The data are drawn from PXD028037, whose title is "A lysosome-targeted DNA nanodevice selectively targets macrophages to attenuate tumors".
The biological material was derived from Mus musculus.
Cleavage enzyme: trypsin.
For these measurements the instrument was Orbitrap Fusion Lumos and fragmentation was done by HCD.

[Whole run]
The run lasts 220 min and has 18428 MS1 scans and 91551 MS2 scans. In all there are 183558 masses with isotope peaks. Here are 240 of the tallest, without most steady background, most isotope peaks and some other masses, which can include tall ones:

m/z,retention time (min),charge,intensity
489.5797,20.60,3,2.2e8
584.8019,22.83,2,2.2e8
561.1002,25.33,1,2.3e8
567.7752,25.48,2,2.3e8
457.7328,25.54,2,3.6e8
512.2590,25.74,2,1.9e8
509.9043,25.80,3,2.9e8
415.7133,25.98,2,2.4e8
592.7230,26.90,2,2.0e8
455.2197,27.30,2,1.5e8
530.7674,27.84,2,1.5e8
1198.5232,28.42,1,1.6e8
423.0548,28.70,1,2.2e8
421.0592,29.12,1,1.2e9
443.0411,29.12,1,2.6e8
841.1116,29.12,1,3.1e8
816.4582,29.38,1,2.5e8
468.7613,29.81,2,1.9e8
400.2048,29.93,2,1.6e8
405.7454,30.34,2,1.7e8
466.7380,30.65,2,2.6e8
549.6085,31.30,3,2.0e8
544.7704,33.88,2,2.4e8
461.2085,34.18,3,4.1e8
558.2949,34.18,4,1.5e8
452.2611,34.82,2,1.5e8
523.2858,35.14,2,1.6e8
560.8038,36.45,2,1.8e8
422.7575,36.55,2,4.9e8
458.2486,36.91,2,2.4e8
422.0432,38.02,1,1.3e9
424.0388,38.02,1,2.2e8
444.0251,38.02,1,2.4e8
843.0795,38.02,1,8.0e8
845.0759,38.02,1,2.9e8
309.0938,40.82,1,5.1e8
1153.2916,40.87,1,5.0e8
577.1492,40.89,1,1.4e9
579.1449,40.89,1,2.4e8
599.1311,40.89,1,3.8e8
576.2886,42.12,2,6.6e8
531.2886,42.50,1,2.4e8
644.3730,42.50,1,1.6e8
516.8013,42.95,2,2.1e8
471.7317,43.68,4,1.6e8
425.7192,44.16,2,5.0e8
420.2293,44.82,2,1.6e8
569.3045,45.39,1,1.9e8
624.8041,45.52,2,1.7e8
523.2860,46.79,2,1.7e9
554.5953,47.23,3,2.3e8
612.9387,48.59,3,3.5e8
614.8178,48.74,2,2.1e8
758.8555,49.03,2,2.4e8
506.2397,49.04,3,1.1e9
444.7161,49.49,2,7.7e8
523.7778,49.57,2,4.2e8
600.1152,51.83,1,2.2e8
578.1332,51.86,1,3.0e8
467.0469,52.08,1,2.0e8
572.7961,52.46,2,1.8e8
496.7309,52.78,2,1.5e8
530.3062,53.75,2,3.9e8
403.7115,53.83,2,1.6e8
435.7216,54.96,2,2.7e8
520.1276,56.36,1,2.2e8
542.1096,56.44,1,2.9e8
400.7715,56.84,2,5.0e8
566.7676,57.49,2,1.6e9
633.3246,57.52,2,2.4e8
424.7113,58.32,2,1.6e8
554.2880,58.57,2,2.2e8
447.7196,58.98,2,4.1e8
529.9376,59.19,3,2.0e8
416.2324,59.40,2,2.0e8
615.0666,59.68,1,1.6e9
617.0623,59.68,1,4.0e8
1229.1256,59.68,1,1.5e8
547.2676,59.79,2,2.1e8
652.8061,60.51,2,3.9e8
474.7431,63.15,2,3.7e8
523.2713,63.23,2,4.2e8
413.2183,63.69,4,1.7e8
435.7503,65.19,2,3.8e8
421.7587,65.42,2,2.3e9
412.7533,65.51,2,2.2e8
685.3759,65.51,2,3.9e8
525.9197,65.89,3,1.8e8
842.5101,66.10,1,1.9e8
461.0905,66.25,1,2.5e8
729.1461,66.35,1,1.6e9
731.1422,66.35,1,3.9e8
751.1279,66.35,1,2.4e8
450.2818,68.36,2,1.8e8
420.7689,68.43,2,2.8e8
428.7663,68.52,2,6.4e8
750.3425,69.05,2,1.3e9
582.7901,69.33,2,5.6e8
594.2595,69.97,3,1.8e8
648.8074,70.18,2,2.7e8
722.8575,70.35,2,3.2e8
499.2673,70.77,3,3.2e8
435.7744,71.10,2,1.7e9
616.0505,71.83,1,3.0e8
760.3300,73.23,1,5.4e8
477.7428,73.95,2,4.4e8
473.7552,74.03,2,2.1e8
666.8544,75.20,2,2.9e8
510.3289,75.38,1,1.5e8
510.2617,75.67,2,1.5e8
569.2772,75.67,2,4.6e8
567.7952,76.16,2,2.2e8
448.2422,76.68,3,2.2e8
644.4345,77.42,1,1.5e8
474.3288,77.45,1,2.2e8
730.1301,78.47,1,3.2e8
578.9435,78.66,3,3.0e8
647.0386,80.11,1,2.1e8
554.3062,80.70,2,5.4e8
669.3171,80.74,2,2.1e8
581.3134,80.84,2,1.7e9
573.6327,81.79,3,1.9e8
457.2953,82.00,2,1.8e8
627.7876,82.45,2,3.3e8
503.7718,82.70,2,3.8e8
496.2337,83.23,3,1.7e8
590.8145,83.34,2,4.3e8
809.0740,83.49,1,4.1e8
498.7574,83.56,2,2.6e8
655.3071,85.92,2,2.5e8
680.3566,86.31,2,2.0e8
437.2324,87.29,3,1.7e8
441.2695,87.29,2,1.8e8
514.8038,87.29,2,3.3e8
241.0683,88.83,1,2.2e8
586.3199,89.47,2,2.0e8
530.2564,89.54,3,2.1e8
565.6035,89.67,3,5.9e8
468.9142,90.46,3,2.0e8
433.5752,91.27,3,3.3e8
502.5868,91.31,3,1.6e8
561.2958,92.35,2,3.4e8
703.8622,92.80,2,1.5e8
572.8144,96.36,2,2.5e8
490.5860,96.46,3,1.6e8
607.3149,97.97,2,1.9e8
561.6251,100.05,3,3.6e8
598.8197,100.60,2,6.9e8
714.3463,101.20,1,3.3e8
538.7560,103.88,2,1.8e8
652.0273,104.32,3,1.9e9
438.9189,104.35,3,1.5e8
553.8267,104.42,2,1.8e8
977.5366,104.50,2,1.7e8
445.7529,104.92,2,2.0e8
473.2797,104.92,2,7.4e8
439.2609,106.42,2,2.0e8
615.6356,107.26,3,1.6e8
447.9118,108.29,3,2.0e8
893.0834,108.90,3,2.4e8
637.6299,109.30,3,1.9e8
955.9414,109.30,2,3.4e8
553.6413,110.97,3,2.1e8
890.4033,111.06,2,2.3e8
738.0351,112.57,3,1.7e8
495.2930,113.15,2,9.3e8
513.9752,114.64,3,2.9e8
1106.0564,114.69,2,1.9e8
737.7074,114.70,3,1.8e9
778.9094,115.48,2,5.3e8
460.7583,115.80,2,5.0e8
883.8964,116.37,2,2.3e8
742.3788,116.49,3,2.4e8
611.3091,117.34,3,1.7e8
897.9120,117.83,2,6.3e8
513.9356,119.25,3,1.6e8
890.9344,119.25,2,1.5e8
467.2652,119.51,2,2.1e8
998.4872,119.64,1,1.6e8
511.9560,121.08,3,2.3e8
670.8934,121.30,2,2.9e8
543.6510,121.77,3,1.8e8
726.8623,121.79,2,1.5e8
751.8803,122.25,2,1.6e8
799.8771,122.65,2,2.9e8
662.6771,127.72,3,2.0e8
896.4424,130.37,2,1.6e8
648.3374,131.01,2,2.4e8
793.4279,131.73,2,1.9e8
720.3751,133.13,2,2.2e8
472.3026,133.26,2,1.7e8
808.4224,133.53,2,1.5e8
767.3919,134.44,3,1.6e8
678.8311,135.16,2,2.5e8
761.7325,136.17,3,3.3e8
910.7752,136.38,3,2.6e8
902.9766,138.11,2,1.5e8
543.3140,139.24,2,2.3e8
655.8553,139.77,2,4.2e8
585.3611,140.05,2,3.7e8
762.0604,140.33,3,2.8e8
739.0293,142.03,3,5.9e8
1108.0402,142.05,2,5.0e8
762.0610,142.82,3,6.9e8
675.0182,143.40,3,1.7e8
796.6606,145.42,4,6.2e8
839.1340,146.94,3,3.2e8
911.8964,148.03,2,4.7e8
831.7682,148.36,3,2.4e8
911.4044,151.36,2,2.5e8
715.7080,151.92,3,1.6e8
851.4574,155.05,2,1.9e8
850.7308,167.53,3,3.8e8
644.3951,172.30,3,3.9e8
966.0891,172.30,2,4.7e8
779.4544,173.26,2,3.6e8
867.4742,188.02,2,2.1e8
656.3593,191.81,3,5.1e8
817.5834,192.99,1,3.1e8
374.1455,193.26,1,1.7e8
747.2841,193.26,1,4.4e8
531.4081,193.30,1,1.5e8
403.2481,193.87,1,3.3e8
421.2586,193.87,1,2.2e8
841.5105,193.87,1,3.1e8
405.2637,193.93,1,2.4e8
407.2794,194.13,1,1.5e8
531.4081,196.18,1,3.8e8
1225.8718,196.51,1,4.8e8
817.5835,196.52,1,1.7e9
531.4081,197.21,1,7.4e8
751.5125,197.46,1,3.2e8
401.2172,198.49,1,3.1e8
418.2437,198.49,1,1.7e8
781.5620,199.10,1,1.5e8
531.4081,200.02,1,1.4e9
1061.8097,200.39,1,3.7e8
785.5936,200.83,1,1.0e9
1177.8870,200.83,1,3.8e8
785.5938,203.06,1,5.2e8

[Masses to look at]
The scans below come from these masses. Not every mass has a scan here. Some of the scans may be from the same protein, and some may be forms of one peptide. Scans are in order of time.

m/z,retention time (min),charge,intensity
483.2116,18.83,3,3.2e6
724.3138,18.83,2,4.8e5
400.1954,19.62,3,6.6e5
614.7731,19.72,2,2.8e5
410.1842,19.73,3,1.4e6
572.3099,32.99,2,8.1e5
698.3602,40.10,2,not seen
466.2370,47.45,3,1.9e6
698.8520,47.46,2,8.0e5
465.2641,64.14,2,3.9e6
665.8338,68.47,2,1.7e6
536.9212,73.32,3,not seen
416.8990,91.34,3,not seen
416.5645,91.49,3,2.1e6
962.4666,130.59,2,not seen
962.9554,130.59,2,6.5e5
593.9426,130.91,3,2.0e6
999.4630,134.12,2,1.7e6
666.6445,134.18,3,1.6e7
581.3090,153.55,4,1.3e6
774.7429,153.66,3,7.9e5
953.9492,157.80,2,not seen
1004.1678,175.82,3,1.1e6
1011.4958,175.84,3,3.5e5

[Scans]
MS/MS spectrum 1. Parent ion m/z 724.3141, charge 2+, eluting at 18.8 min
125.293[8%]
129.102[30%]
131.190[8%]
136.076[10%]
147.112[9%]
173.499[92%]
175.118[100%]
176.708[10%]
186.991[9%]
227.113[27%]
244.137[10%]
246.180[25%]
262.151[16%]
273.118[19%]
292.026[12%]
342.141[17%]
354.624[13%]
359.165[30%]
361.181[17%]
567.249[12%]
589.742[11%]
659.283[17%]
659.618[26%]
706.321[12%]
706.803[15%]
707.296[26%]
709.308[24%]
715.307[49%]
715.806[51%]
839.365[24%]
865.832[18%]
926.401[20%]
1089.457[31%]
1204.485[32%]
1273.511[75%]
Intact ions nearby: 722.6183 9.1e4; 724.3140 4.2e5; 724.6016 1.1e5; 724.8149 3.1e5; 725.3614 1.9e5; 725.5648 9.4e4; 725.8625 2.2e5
Interpretation: SRDYSGSQGGYDR, 99%
Source protein: RNA-binding protein 3 (Rbm3, O89086)
Labelled peaks:
136.076 → imm(Y)
175.118 → y1
227.113 → b2-NH3
244.137 → b2
273.118 → y2-NH3
342.141 → b3-NH3
359.165 → b3
567.249 → y5
715.307 → p-H2O++
715.806 → p-NH3++
839.365 → y8
926.401 → y9
1089.457 → y10
1204.485 → y11
1273.511 → b12

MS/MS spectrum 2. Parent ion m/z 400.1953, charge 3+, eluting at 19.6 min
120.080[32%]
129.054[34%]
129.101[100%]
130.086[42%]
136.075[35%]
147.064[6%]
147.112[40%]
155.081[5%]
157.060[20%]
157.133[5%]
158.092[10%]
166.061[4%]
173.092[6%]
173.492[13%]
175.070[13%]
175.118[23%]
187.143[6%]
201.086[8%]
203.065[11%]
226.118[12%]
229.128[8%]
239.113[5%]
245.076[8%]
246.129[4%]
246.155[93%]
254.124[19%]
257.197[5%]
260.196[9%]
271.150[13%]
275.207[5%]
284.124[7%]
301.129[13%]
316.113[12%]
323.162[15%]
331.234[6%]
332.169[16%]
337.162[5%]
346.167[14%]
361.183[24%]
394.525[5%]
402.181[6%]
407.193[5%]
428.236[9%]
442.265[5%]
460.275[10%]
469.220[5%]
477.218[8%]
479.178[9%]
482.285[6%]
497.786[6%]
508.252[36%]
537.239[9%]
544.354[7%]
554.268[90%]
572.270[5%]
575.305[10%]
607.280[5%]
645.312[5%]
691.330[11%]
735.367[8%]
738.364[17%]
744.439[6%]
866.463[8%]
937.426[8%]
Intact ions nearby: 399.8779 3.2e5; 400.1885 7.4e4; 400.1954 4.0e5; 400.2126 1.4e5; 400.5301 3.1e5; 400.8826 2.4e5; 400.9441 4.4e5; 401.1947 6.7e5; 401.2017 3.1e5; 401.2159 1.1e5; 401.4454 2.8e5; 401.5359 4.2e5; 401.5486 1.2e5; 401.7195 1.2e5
Interpretation: NRPADHFDAR, 99%
Source protein: Acireductone dioxygenase (Adi1, Q99JT9)
Labelled peaks:
120.080 → imm(F)
158.092 → y1-NH3
175.118 → y1
229.128 → y2-NH3
246.155 → y2
254.124 → b2-NH3
271.150 → b2
284.124 → PAD internal
323.162 → y5++
337.162 → b6-H2O++
346.167 → b6++
361.183 → y3
394.525 → p-NH3+++
407.193 → y7-H2O++
477.218 → b8++
508.252 → y4
537.239 → b5-NH3
554.268 → b5
645.312 → y5
691.330 → b6

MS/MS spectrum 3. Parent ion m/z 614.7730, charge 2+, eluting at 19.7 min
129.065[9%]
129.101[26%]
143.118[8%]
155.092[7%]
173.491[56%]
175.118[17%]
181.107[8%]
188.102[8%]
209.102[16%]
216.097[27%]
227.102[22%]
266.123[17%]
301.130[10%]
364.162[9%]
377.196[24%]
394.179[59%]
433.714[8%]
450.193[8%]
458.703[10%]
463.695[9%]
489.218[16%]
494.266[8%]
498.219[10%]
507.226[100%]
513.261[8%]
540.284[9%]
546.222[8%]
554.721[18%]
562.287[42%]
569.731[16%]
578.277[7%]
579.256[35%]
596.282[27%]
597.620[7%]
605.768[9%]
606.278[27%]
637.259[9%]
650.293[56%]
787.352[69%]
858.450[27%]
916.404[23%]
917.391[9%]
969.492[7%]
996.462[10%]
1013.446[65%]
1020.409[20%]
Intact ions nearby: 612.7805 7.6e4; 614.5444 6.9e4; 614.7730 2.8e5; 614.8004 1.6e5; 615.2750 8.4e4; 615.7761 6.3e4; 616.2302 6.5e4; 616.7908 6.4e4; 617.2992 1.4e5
Interpretation: TNPEHASDAMR, 99%
Source protein: RNA-binding protein 3 (Rbm3, O89086)
Labelled peaks:
175.118 → y1
181.107 → HA-CO internal
188.102 → a2
209.102 → HA internal
216.097 → b2
227.102 → PE internal
364.162 → PEH internal
377.196 → y3
394.179 → y7++
450.193 → y8-NH3++
458.703 → y8++
498.219 → y9-H2O++
507.226 → y9++
579.256 → b5
605.768 → p-H2O++
637.259 → PEHASD internal
650.293 → b6
787.352 → y7
916.404 → y8
1013.446 → y9

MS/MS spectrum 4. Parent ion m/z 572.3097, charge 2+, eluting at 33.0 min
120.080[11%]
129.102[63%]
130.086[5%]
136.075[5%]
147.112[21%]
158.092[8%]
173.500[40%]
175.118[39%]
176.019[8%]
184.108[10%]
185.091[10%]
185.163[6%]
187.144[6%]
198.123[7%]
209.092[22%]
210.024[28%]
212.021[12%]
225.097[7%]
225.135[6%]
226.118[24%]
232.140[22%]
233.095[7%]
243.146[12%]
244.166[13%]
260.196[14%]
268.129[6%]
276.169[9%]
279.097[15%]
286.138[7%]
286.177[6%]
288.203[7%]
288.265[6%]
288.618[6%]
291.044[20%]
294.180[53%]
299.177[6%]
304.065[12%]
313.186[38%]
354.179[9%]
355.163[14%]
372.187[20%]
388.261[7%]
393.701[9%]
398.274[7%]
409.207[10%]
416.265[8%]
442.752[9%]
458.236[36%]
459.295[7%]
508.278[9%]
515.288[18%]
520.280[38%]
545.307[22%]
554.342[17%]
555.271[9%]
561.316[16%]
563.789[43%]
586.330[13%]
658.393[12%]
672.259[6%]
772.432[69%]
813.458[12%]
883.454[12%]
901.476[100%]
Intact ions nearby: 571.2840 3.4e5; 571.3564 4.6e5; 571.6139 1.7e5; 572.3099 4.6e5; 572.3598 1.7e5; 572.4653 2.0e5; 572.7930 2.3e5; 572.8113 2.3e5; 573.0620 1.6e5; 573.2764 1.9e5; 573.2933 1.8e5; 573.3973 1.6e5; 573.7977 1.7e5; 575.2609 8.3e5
Interpretation: NKENLEQLR, 50% / NKENIEQLR, 50%
Source protein: Guanylate-binding protein 9 (Gbp9, Q8BTS3)
Labelled peaks (first sequence):
158.092 → y1-NH3
175.118 → y1
225.135 → b2-H2O
226.118 → b2-NH3
243.146 → b2
288.203 → y2
354.179 → b3-H2O
355.163 → b3-NH3
372.187 → b3
416.265 → y3
515.288 → y8++
545.307 → y4
658.393 → y5
772.432 → y6
883.454 → y7-H2O
901.476 → y7

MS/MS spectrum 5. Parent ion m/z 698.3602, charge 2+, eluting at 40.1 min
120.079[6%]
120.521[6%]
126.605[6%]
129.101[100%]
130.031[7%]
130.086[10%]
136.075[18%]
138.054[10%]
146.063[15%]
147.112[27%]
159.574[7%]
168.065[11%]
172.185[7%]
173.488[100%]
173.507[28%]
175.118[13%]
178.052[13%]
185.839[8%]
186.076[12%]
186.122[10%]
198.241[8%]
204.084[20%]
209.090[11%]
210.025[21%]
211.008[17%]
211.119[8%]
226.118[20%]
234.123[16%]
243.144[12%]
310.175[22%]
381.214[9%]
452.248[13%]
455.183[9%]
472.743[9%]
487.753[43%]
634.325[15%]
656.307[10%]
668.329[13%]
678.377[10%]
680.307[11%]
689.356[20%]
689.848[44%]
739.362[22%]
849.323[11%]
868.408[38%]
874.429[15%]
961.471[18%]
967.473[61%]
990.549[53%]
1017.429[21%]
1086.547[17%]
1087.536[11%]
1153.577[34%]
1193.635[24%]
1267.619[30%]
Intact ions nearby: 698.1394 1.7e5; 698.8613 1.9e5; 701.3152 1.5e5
Interpretation: KNSVVEASEAAYK, 99%
Source protein: 14-3-3 protein eta (Ywhah, P68510)
Labelled peaks:
129.101 → y1-H2O
130.086 → y1-NH3
136.075 → imm(Y)
147.112 → y1
226.118 → b2-NH3
243.144 → b2
310.175 → y2
381.214 → y3
452.248 → y4
472.743 → b9++
668.329 → y6
689.356 → p-H2O++
689.848 → p-NH3++
739.362 → y7
868.408 → y8
967.473 → y9
1086.547 → b11
1153.577 → y11
1267.619 → y12

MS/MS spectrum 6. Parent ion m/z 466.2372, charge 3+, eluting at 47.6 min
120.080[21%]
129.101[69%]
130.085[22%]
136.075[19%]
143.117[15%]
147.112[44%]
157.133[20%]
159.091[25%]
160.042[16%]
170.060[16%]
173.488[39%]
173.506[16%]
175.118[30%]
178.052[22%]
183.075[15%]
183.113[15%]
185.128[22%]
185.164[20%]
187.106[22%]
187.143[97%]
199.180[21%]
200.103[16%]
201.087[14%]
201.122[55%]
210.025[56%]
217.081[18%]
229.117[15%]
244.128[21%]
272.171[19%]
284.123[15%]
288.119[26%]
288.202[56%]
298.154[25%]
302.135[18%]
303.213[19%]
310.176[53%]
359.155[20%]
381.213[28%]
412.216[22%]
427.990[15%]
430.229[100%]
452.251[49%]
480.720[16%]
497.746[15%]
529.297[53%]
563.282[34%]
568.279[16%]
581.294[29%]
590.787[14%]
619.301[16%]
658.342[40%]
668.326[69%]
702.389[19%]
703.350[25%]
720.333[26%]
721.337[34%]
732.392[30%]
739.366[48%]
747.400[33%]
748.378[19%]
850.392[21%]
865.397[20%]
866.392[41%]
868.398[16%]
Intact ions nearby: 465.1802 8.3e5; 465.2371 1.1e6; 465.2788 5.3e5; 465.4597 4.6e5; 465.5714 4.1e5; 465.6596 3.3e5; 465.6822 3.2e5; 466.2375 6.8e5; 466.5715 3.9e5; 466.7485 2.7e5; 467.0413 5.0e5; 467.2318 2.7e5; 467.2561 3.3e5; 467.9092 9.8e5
Relative to scan 5, this peptide measures about 0.98 Da heavier. The peaks in common include scan 5's y1, y2, y3, y4, y6, y7 and y8. Moved by the same mass: scan 5's b2 to 244.128.
Interpretation: KN(deam)SVVEASEAAYK, 99%
Source protein: 14-3-3 protein eta (Ywhah, P68510)
Labelled peaks:
129.101 → y1-H2O
130.085 → y1-NH3
136.075 → imm(Y)
147.112 → y1
244.128 → b2
284.123 → N(deam)SV-H2O internal
288.119 → EAS internal
302.135 → N(deam)SV internal
310.176 → y2
359.155 → ASEA internal
381.213 → y3
412.216 → b4-H2O
430.229 → b4
452.251 → y4
529.297 → b5
563.282 → y5-H2O
568.279 → y11-H2O++
581.294 → y5
658.342 → b6
668.326 → y6
739.366 → y7
850.392 → y8-H2O
868.398 → y8

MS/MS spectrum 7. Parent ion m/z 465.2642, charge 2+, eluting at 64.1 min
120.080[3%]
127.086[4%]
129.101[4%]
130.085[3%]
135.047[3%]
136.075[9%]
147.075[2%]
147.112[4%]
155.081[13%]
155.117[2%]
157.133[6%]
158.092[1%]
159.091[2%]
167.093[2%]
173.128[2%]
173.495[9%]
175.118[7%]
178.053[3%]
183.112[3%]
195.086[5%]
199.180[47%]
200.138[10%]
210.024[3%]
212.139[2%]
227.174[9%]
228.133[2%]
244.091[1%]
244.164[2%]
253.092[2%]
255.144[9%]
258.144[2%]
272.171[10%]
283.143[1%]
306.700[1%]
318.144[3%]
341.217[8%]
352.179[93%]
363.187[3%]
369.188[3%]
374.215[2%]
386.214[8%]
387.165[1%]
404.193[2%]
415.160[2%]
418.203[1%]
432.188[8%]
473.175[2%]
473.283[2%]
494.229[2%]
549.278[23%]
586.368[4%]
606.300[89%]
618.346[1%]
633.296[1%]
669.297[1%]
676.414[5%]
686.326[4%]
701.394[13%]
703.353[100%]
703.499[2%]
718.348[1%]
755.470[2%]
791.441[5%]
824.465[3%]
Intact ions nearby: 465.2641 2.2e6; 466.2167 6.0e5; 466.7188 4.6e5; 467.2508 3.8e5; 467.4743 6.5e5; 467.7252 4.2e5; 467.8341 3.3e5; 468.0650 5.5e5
Interpretation: LIPGYNPR, 99%
Source protein: Guanylate-binding protein 9 (Gbp9, Q8BTS3)
Labelled peaks:
127.086 → PG-CO internal
136.075 → imm(Y)
155.081 → PG internal
158.092 → y1-NH3
175.118 → y1
199.180 → a2
227.174 → b2
255.144 → y2-NH3
272.171 → y2
318.144 → PGY internal
352.179 → y6++
369.188 → y3-NH3
386.214 → y3
432.188 → PGYN internal
549.278 → y4
606.300 → y5
686.326 → y6-NH3
703.353 → y6

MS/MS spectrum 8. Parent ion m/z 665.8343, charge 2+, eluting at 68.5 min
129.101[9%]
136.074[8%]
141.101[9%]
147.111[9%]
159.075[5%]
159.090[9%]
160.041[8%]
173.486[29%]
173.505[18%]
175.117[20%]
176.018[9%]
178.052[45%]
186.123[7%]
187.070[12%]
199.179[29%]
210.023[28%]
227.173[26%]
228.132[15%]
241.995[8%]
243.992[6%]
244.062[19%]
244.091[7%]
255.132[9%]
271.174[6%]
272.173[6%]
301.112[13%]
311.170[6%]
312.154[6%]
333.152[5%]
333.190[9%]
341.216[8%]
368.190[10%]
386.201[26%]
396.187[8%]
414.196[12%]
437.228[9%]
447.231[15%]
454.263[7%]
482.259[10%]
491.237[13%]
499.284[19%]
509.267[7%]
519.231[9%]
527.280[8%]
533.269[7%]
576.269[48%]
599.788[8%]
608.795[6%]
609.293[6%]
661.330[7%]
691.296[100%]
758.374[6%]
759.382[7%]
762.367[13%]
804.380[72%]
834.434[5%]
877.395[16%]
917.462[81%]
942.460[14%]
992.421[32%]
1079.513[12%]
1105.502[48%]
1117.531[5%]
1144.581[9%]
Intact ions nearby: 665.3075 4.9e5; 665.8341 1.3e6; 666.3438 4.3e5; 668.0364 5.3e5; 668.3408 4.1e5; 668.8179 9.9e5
Interpretation: no reliable match

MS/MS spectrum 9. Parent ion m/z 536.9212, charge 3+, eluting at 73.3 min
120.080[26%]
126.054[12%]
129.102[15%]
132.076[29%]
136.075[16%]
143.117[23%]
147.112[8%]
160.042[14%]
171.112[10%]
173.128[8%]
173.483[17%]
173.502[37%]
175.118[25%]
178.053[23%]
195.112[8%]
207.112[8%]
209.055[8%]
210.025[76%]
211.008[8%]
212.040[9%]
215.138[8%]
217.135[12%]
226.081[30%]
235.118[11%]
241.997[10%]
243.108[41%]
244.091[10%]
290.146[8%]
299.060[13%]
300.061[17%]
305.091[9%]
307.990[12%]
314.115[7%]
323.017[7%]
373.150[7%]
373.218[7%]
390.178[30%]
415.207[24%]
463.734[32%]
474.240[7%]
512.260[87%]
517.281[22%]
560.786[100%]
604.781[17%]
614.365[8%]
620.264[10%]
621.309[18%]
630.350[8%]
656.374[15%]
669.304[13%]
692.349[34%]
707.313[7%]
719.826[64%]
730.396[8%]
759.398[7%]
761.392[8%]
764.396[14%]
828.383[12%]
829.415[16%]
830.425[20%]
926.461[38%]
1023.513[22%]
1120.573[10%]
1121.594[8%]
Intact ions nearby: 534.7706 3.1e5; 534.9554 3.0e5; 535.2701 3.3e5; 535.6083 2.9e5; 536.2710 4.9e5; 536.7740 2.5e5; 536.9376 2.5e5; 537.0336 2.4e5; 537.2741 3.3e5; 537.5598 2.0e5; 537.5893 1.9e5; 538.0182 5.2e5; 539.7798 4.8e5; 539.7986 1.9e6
Interpretation: AVTELNEPLSNEDR and a sodium ion in place of a proton (+21.982 Da), position not fixed by the fragments, 40%
Source protein: 14-3-3 protein eta (Ywhah, P68510), if the peptide is right
Labelled peaks:
143.117 → a2
171.112 → b2
175.118 → y1
290.146 → y2
604.781 → y10++
620.264 → y5
669.304 → y11++
719.826 → y12++

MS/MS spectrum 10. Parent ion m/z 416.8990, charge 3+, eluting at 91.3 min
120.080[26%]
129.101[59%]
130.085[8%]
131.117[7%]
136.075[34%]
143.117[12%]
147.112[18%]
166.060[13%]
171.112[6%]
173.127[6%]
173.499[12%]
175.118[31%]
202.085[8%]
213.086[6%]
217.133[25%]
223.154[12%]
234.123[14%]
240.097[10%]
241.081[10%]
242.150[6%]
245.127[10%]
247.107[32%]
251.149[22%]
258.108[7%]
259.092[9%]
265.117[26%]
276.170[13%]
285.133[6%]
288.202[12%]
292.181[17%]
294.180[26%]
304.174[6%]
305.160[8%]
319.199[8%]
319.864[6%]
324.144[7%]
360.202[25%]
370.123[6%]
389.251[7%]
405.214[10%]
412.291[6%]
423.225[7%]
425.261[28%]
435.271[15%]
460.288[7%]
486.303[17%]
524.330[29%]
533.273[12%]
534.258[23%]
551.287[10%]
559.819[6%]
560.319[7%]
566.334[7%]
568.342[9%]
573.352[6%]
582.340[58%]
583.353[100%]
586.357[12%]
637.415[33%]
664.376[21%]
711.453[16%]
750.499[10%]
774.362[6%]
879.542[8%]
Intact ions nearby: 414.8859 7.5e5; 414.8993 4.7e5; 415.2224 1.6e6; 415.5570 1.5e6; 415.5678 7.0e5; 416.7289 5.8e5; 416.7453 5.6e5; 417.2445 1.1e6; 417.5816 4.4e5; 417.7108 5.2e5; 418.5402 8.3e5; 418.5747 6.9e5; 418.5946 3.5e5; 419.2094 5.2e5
Interpretation: EYPFKPPTLR isolated at M+1, 99%
Source protein: Ubiquitin/ISG15-conjugating enzyme E2 L6 (Ube2l6, Q9QZU9)
Labelled peaks:
120.080 → imm(F)
136.075 → imm(Y)
175.118 → y1
265.117 → a2
288.202 → y2
292.181 → y5++
389.251 → y3
486.303 → y4
559.819 → y9++
560.319 → y9++ M+1
566.334 → y5-NH3
583.353 → y5
711.453 → y6

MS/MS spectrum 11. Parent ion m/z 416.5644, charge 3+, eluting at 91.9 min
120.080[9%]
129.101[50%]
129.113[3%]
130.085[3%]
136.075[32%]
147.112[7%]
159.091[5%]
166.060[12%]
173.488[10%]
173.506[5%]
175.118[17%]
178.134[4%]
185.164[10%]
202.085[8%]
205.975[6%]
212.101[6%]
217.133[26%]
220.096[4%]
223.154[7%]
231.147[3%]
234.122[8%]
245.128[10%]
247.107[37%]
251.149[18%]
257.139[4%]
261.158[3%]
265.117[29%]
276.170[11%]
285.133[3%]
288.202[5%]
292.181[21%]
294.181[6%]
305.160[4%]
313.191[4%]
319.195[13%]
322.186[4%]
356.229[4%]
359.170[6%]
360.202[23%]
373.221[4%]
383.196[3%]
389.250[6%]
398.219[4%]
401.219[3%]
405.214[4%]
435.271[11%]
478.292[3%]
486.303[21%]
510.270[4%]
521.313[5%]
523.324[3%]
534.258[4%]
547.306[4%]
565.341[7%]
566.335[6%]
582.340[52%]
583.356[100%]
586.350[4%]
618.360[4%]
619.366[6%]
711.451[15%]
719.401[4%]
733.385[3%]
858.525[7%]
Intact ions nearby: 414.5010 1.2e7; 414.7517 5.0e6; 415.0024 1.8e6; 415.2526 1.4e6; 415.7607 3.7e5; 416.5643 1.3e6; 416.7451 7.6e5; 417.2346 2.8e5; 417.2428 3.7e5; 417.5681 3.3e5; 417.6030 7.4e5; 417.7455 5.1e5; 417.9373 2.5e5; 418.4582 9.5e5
Interpretation: EYPFKPPTLR, 99%
Source protein: Ubiquitin/ISG15-conjugating enzyme E2 L6 (Ube2l6, Q9QZU9)
Labelled peaks:
120.080 → imm(F)
129.113 → imm(R)
136.075 → imm(Y)
175.118 → y1
265.117 → a2
288.202 → y2
292.181 → y5++
319.195 → y8+++
356.229 → y6++
373.221 → PFK internal
389.250 → y3
478.292 → y8++
486.303 → y4
565.341 → y5-H2O
566.335 → y5-NH3
583.356 → y5
711.451 → y6
858.525 → y7

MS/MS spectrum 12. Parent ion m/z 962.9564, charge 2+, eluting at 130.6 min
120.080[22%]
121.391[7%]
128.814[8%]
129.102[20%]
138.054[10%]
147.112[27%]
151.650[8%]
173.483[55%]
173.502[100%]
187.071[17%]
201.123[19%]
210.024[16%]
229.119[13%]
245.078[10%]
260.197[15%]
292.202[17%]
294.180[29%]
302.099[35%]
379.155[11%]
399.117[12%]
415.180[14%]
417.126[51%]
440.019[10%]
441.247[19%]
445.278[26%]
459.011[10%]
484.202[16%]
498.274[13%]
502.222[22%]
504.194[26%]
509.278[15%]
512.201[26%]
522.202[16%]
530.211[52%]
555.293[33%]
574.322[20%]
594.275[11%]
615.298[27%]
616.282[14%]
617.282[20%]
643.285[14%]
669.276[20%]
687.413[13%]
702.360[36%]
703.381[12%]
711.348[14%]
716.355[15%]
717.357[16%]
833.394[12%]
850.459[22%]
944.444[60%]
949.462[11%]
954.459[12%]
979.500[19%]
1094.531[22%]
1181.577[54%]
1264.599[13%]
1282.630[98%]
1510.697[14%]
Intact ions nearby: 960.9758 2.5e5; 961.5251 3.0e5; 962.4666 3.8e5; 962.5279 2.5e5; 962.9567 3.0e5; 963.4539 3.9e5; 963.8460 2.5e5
Interpretation: LN(deam)GEDITSDEYLENALK, 98%
Source protein: Guanylate-binding protein 9 (Gbp9, Q8BTS3)
Labelled peaks:
129.102 → y1-H2O
147.112 → y1
201.123 → a2
229.119 → b2
260.197 → y2
302.099 → N(deam)GE internal
415.180 → b4
417.126 → N(deam)GED internal
445.278 → y4
512.201 → b5-H2O
530.211 → b5
574.322 → y5
615.298 → a6
643.285 → b6
687.413 → y6
850.459 → y7
954.459 → p-NH3++
979.500 → y8
1094.531 → y9
1181.577 → y10
1264.599 → y11-H2O
1282.630 → y11

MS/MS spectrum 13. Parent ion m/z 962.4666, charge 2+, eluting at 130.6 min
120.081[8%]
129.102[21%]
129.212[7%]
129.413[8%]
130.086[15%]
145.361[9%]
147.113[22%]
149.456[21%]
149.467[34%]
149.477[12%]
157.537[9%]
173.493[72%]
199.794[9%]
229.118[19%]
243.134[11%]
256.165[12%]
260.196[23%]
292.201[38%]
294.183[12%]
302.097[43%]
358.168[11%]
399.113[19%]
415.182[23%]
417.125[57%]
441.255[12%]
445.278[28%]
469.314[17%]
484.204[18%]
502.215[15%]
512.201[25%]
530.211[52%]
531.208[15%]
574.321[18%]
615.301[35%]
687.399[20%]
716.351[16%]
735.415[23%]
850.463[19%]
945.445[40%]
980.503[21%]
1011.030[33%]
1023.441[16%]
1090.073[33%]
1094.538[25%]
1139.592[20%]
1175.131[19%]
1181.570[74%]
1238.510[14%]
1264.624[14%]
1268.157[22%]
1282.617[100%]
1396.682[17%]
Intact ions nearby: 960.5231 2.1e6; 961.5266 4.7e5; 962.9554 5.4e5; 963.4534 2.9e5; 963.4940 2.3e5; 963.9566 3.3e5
Relative to scan 12, the neutral mass is about 0.98 Da lighter. Recurring here: that scan's y2, y4, y5, y6, y7, y9, y10 and y11.
Interpretation: LNGEDITSDEYLENALK, 99%
Source protein: Guanylate-binding protein 9 (Gbp9, Q8BTS3)
Labelled peaks:
129.102 → y1-H2O
130.086 → y1-NH3
147.113 → y1
260.196 → y2
302.097 → GED internal
415.182 → GEDI internal
445.278 → y4
512.201 → b5-NH3
574.321 → y5
687.399 → y6
850.463 → y7
1094.538 → y9
1181.570 → y10
1282.617 → y11

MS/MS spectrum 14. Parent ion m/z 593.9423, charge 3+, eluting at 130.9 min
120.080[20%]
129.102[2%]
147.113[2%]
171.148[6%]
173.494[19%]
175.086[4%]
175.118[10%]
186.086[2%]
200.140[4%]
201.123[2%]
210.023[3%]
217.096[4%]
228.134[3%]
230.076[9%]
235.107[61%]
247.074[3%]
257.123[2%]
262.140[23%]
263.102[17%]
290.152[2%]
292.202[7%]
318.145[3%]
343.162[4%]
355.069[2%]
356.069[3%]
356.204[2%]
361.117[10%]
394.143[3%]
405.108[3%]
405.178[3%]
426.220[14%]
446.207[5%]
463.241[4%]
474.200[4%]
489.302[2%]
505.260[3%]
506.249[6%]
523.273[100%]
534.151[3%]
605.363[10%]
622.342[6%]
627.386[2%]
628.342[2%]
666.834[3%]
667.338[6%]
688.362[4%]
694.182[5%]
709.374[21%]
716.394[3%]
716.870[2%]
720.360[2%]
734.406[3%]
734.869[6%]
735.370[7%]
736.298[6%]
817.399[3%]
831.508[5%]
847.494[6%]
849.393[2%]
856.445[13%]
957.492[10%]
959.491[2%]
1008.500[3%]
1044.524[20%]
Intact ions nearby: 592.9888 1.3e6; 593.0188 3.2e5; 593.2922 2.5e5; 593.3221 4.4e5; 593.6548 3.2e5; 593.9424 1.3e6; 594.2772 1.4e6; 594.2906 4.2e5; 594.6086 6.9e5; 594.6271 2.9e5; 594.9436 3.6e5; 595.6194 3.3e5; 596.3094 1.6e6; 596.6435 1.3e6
Interpretation: DFMDNISTFSVPGGHR, 99%
Source protein: Guanylate-binding protein 9 (Gbp9, Q8BTS3)
Labelled peaks:
120.080 → imm(F)
175.118 → y1
200.140 → NI-CO internal
201.123 → IS internal
228.134 → NI internal
230.076 → DN internal
235.107 → a2
247.074 → MD internal
262.140 → y5++
263.102 → b2
343.162 → DNI internal
361.117 → MDN internal
394.143 → b3
426.220 → y4
474.200 → MDNI internal
506.249 → y5-NH3
523.273 → y5
622.342 → y6
709.374 → y7
736.298 → b6
856.445 → y8
957.492 → y9
1044.524 → y10

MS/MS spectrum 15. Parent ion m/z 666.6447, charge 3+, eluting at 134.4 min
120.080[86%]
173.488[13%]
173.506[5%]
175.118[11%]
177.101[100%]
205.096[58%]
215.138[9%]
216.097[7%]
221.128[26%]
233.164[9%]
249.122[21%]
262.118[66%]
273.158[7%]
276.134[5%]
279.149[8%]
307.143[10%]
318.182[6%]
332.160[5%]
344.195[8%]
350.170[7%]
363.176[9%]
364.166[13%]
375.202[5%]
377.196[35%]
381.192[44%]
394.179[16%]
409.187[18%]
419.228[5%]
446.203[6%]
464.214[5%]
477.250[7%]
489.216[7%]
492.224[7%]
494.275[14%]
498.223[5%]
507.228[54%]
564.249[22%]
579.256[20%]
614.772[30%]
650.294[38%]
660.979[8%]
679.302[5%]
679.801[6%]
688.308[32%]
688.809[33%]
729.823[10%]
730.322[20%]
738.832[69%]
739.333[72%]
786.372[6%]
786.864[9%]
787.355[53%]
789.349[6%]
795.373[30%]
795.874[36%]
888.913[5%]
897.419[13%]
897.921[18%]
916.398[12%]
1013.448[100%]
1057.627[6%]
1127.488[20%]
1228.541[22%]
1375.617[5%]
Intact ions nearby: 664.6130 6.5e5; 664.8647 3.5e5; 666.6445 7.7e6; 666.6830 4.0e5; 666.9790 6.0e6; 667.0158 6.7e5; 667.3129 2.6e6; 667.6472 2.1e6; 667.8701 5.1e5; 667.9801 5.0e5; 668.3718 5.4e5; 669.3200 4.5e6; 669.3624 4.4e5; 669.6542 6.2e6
Relative to scan 3, the neutral mass is about 769.38 Da heavier. The peaks in common include that scan's y1, y3, y7, y7++, y8, y9 and y9++.
Interpretation: GFGFITFTNPEHASDAMR, 99%
Source protein: RNA-binding protein 3 (Rbm3, O89086)
Labelled peaks:
120.080 → imm(F)
175.118 → y1
177.101 → a2
205.096 → b2
215.138 → IT internal
216.097 → TN internal
221.128 → TF-CO internal
249.122 → TF internal
262.118 → b3
318.182 → GFI internal
332.160 → TFT-H2O internal
350.170 → TFT internal
377.196 → y3
381.192 → a4
394.179 → y7++
409.187 → b4
419.228 → GFIT internal
464.214 → TFTN internal
492.224 → y4
498.223 → y9-H2O++
507.228 → y9++
564.249 → y10++
579.256 → y5
614.772 → y11++
650.294 → y6
679.302 → y12-H2O++
679.801 → y12-NH3++
688.308 → y12++
688.809 → y12++ M+1
729.823 → y13-H2O++
730.322 → y13-NH3++
738.832 → y13++
739.333 → y13++ M+1
786.372 → y14-H2O++
786.864 → y14-NH3++
787.355 → y7
795.373 → y14++
795.874 → y14++ M+1
888.913 → y16-NH3++
897.419 → y16++
897.921 → y16++ M+1
916.398 → y8
1013.448 → y9
1127.488 → y10
1228.541 → y11
1375.617 → y12

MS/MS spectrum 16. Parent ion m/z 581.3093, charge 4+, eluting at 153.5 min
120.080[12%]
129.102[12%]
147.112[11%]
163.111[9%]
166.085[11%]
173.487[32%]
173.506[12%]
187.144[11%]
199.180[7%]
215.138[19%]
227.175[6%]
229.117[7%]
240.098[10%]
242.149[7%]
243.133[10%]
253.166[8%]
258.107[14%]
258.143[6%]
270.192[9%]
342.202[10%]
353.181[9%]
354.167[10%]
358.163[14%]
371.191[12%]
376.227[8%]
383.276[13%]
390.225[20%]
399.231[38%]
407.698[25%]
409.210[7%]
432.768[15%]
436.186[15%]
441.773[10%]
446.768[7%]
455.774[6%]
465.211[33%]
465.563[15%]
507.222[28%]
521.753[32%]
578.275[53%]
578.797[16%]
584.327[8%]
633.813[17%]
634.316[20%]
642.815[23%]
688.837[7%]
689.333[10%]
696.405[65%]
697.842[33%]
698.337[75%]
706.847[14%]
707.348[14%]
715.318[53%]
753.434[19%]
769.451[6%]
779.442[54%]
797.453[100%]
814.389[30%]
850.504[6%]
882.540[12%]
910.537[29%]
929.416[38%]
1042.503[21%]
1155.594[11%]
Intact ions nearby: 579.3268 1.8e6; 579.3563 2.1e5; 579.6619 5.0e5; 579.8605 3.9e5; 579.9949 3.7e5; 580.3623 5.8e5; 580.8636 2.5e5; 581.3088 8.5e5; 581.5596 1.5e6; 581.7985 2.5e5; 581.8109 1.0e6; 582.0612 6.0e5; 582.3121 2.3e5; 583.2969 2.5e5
Interpretation: LRLPTDTLQELLDVHAAC(cam)EK, 99%
Source protein: Guanylate-binding protein 9 (Gbp9, Q8BTS3)
Labelled peaks:
129.102 → y1-H2O
147.112 → y1
187.144 → TL-CO internal
199.180 → LL-CO internal
215.138 → TL internal
227.175 → LL internal
229.117 → LD internal
240.098 → QE-H2O internal
242.149 → LQ internal
243.133 → EL internal
253.166 → b2-NH3
258.107 → QE internal
258.143 → y2-H2O
270.192 → b2
342.202 → LLD internal
353.181 → LQE-H2O internal
358.163 → y6++
371.191 → LQE internal
383.276 → b3
390.225 → b7-H2O++
399.231 → b7++
407.698 → y7++
436.186 → y3
446.768 → b8-H2O++
455.774 → b8++
465.211 → y8++
507.222 → y4
521.753 → y9++
584.327 → b10++
633.813 → y11-H2O++
634.316 → y11-H2O++ M+1
642.815 → y11++
696.405 → b6
697.842 → y12-H2O++
698.337 → y12-NH3++
706.847 → y12++
707.348 → y12++ M+1
715.318 → y6
779.442 → b7-H2O
797.453 → b7
814.389 → y7
882.540 → a8
910.537 → b8
929.416 → y8
1042.503 → y9
1155.594 → y10

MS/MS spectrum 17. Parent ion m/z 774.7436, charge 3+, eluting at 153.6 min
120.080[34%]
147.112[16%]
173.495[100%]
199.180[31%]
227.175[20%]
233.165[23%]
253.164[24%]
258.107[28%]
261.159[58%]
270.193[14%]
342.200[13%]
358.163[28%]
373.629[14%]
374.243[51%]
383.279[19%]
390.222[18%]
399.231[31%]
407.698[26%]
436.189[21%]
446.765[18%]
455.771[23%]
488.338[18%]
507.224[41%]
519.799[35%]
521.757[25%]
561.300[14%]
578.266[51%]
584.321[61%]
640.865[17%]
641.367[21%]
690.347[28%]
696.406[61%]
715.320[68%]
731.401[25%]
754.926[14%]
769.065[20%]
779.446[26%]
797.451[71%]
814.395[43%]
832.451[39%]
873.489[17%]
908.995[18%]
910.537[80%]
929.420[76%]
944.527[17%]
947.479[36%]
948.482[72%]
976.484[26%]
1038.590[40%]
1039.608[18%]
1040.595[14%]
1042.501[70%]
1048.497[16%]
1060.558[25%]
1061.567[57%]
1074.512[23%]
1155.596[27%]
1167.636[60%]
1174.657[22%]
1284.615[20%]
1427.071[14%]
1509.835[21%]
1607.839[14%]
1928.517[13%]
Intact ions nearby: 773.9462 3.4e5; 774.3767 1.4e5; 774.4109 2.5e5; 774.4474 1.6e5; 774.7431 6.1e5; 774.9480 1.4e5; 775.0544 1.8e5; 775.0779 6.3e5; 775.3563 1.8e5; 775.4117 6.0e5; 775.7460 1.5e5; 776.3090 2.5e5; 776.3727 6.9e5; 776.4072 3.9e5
The same neutral mass as scan 16, in a different charge state and at about the same time. The peaks in common include that scan's y6, y6++, y7, y7++, y8, y9, y9++ and y10.
Interpretation: LRLPTDTLQELLDVHAAC(cam)EK, 99%
Source protein: Guanylate-binding protein 9 (Gbp9, Q8BTS3)
Labelled peaks:
147.112 → y1
199.180 → LL-CO internal
227.175 → LL internal
253.164 → b2-NH3
258.107 → QE internal
270.193 → b2
358.163 → y6++
383.279 → b3
390.222 → b7-H2O++
399.231 → b7++
407.698 → y7++
436.189 → y3
446.765 → b8-H2O++
455.771 → b8++
507.224 → y4
519.799 → b9++
521.757 → y9++
578.266 → y5
584.321 → b10++
640.865 → b11++
641.367 → b11++ M+1
696.406 → b6
715.320 → y6
754.926 → b13++
769.065 → p-NH3+++
779.446 → b7-H2O
797.451 → b7
814.395 → y7
910.537 → b8
929.420 → y8
1038.590 → b9
1042.501 → y9
1155.596 → y10
1167.636 → b10
1284.615 → y11

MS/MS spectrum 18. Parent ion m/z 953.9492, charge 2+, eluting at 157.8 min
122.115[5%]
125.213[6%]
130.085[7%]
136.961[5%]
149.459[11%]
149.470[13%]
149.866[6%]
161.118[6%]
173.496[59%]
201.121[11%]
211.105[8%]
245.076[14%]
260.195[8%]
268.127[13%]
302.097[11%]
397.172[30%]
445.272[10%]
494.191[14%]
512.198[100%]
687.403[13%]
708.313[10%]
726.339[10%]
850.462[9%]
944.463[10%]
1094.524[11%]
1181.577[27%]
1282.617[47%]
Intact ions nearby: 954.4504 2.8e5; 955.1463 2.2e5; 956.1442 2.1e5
Compared with scan 13, the neutral mass is about 17.03 Da lighter. The peaks in common include scan 13's y2, y4, y6, y7, y9, y10 and y11.
Interpretation: LN(-nh3)GEDITSDEYLENALK, 75%
Source protein: Guanylate-binding protein 9 (Gbp9, Q8BTS3), if the peptide is right
Labelled peaks:
130.085 → y1-NH3
211.105 → b2
245.076 → ED internal
260.195 → y2
268.127 → b3
302.097 → GED internal
397.172 → b4
445.272 → y4
494.191 → b5-H2O
512.198 → b5
687.403 → y6
708.313 → b7-H2O
726.339 → b7
850.462 → y7
1094.524 → y9
1181.577 → y10
1282.617 → y11

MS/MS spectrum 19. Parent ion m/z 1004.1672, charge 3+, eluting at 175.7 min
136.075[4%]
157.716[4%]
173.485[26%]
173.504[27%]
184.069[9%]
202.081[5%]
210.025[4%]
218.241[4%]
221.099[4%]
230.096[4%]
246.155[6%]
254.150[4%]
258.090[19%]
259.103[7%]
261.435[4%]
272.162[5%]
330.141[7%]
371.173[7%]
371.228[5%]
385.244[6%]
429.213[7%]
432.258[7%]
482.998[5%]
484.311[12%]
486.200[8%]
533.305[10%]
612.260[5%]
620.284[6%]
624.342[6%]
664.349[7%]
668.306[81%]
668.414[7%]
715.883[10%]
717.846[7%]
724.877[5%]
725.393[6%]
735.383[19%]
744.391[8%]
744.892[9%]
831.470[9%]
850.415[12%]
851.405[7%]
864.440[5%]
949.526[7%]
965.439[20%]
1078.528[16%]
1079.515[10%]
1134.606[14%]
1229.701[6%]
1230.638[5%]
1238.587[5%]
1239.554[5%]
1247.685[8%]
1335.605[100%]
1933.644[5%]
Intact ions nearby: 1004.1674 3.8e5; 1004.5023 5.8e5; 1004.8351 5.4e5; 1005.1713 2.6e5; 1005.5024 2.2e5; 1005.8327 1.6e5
Interpretation: LGTLVTTYVDAINSGAVPC(cam)LDDAMTSVAR, 99%
Source protein: Guanylate-binding protein 9 (Gbp9, Q8BTS3)
Labelled peaks:
136.075 → imm(Y)
202.081 → NS internal
230.096 → PC(cam)-CO internal
246.155 → y2
254.150 → b3-H2O
258.090 → PC(cam) internal
259.103 → NSG internal
272.162 → b3
330.141 → NSGA internal
371.173 → PC(cam)L internal
371.228 → GTLV internal
385.244 → b4
432.258 → y4
484.311 → b5
486.200 → PC(cam)LD internal
533.305 → y5
664.349 → y6
668.306 → y12++
717.846 → y13++
735.383 → y7
831.470 → b8-H2O
850.415 → y8
965.439 → y9
1078.528 → y10
1134.606 → b11
1229.701 → b12-H2O
1247.685 → b12
1335.605 → y12

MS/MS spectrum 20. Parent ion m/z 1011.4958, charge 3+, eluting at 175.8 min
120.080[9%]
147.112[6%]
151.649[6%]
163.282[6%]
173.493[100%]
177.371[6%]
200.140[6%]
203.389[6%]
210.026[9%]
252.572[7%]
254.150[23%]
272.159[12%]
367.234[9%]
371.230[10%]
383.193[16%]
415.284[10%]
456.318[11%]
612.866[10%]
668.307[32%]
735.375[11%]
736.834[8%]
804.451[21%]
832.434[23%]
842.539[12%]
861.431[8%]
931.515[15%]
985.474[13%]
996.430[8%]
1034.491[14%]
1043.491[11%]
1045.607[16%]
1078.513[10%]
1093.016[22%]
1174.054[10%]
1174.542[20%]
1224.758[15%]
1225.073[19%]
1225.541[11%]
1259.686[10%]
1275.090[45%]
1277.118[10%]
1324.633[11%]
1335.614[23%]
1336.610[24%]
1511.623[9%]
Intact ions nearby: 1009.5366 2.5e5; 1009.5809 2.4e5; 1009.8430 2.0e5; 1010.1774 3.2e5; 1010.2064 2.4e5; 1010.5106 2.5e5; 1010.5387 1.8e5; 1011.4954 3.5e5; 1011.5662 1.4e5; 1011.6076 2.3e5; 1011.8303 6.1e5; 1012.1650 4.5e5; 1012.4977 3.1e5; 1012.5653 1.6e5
Interpretation: LGTLVTTYVDAINSGAVPC(cam)LDDAMTSVAR plus a sodium ion in place of a proton (+21.982 Da), site not determined, 40%
Source protein: Guanylate-binding protein 9 (Gbp9, Q8BTS3), if the peptide is right
Labelled peaks:
254.150 → b3-H2O
272.159 → b3
367.234 → b4-H2O
371.230 → GTLV internal
668.307 → y12++
735.375 → y7
1078.513 → y10
1174.054 → y22++
1275.090 → y24++
1324.633 → y25++
1335.614 → y12
1336.610 → y12 M+1

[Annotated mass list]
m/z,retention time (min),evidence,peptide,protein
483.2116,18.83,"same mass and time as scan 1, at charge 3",SRDYSGSQGGYDR,Rbm3
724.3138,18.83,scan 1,SRDYSGSQGGYDR,Rbm3
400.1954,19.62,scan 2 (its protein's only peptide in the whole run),NRPADHFDAR,Adi1 (rests on one peptide)
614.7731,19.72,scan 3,TNPEHASDAMR,Rbm3
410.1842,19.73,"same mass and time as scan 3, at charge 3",TNPEHASDAMR,Rbm3
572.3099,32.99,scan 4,NKENLEQLR (I or L uncertain),Gbp9
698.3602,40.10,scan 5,KNSVVEASEAAYK,Ywhah
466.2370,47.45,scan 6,KN(deam)SVVEASEAAYK,Ywhah
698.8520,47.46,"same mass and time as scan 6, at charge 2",KN(deam)SVVEASEAAYK,Ywhah
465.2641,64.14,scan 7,LIPGYNPR,Gbp9
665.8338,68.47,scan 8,unlabelled,-
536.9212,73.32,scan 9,AVTELNEPLSNEDR with a sodium ion in place of a proton (+21.982 Da); the site is not settled (only a guess),"Ywhah, if the peptide is right"
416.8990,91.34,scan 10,EYPFKPPTLR isolated at M+1,Ube2l6
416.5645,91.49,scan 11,EYPFKPPTLR,Ube2l6
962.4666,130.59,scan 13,LNGEDITSDEYLENALK,Gbp9
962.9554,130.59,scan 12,LN(deam)GEDITSDEYLENALK,Gbp9
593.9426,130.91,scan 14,DFMDNISTFSVPGGHR,Gbp9
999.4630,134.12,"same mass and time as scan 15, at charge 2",GFGFITFTNPEHASDAMR,Rbm3
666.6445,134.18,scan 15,GFGFITFTNPEHASDAMR,Rbm3
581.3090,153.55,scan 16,LRLPTDTLQELLDVHAAC(cam)EK,Gbp9
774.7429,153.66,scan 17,LRLPTDTLQELLDVHAAC(cam)EK,Gbp9
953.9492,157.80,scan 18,LN(-nh3)GEDITSDEYLENALK (uncertain),"Gbp9, if the peptide is right"
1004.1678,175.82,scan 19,LGTLVTTYVDAINSGAVPC(cam)LDDAMTSVAR,Gbp9
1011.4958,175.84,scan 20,"LGTLVTTYVDAINSGAVPC(cam)LDDAMTSVAR and a sodium ion in place of a proton (+21.982 Da), position not fixed by the fragments (only a guess)","Gbp9, if the peptide is right"

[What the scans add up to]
- Scans 1, 3 and 15: 3 peptides of RNA-binding protein 3 (Rbm3, O89086). These scans cover residues 48-65 and 129-141 of its 153 residues.
- Scans 4, 7, 12, 13, 14, 16, 17 and 19: 6 peptides of Guanylate-binding protein 9 (Gbp9, Q8BTS3). These scans cover residues 187-211, 290-318, 340-359, 414-429 and 519-527 of its 619 residues. Scans 18 and 20 may belong here too.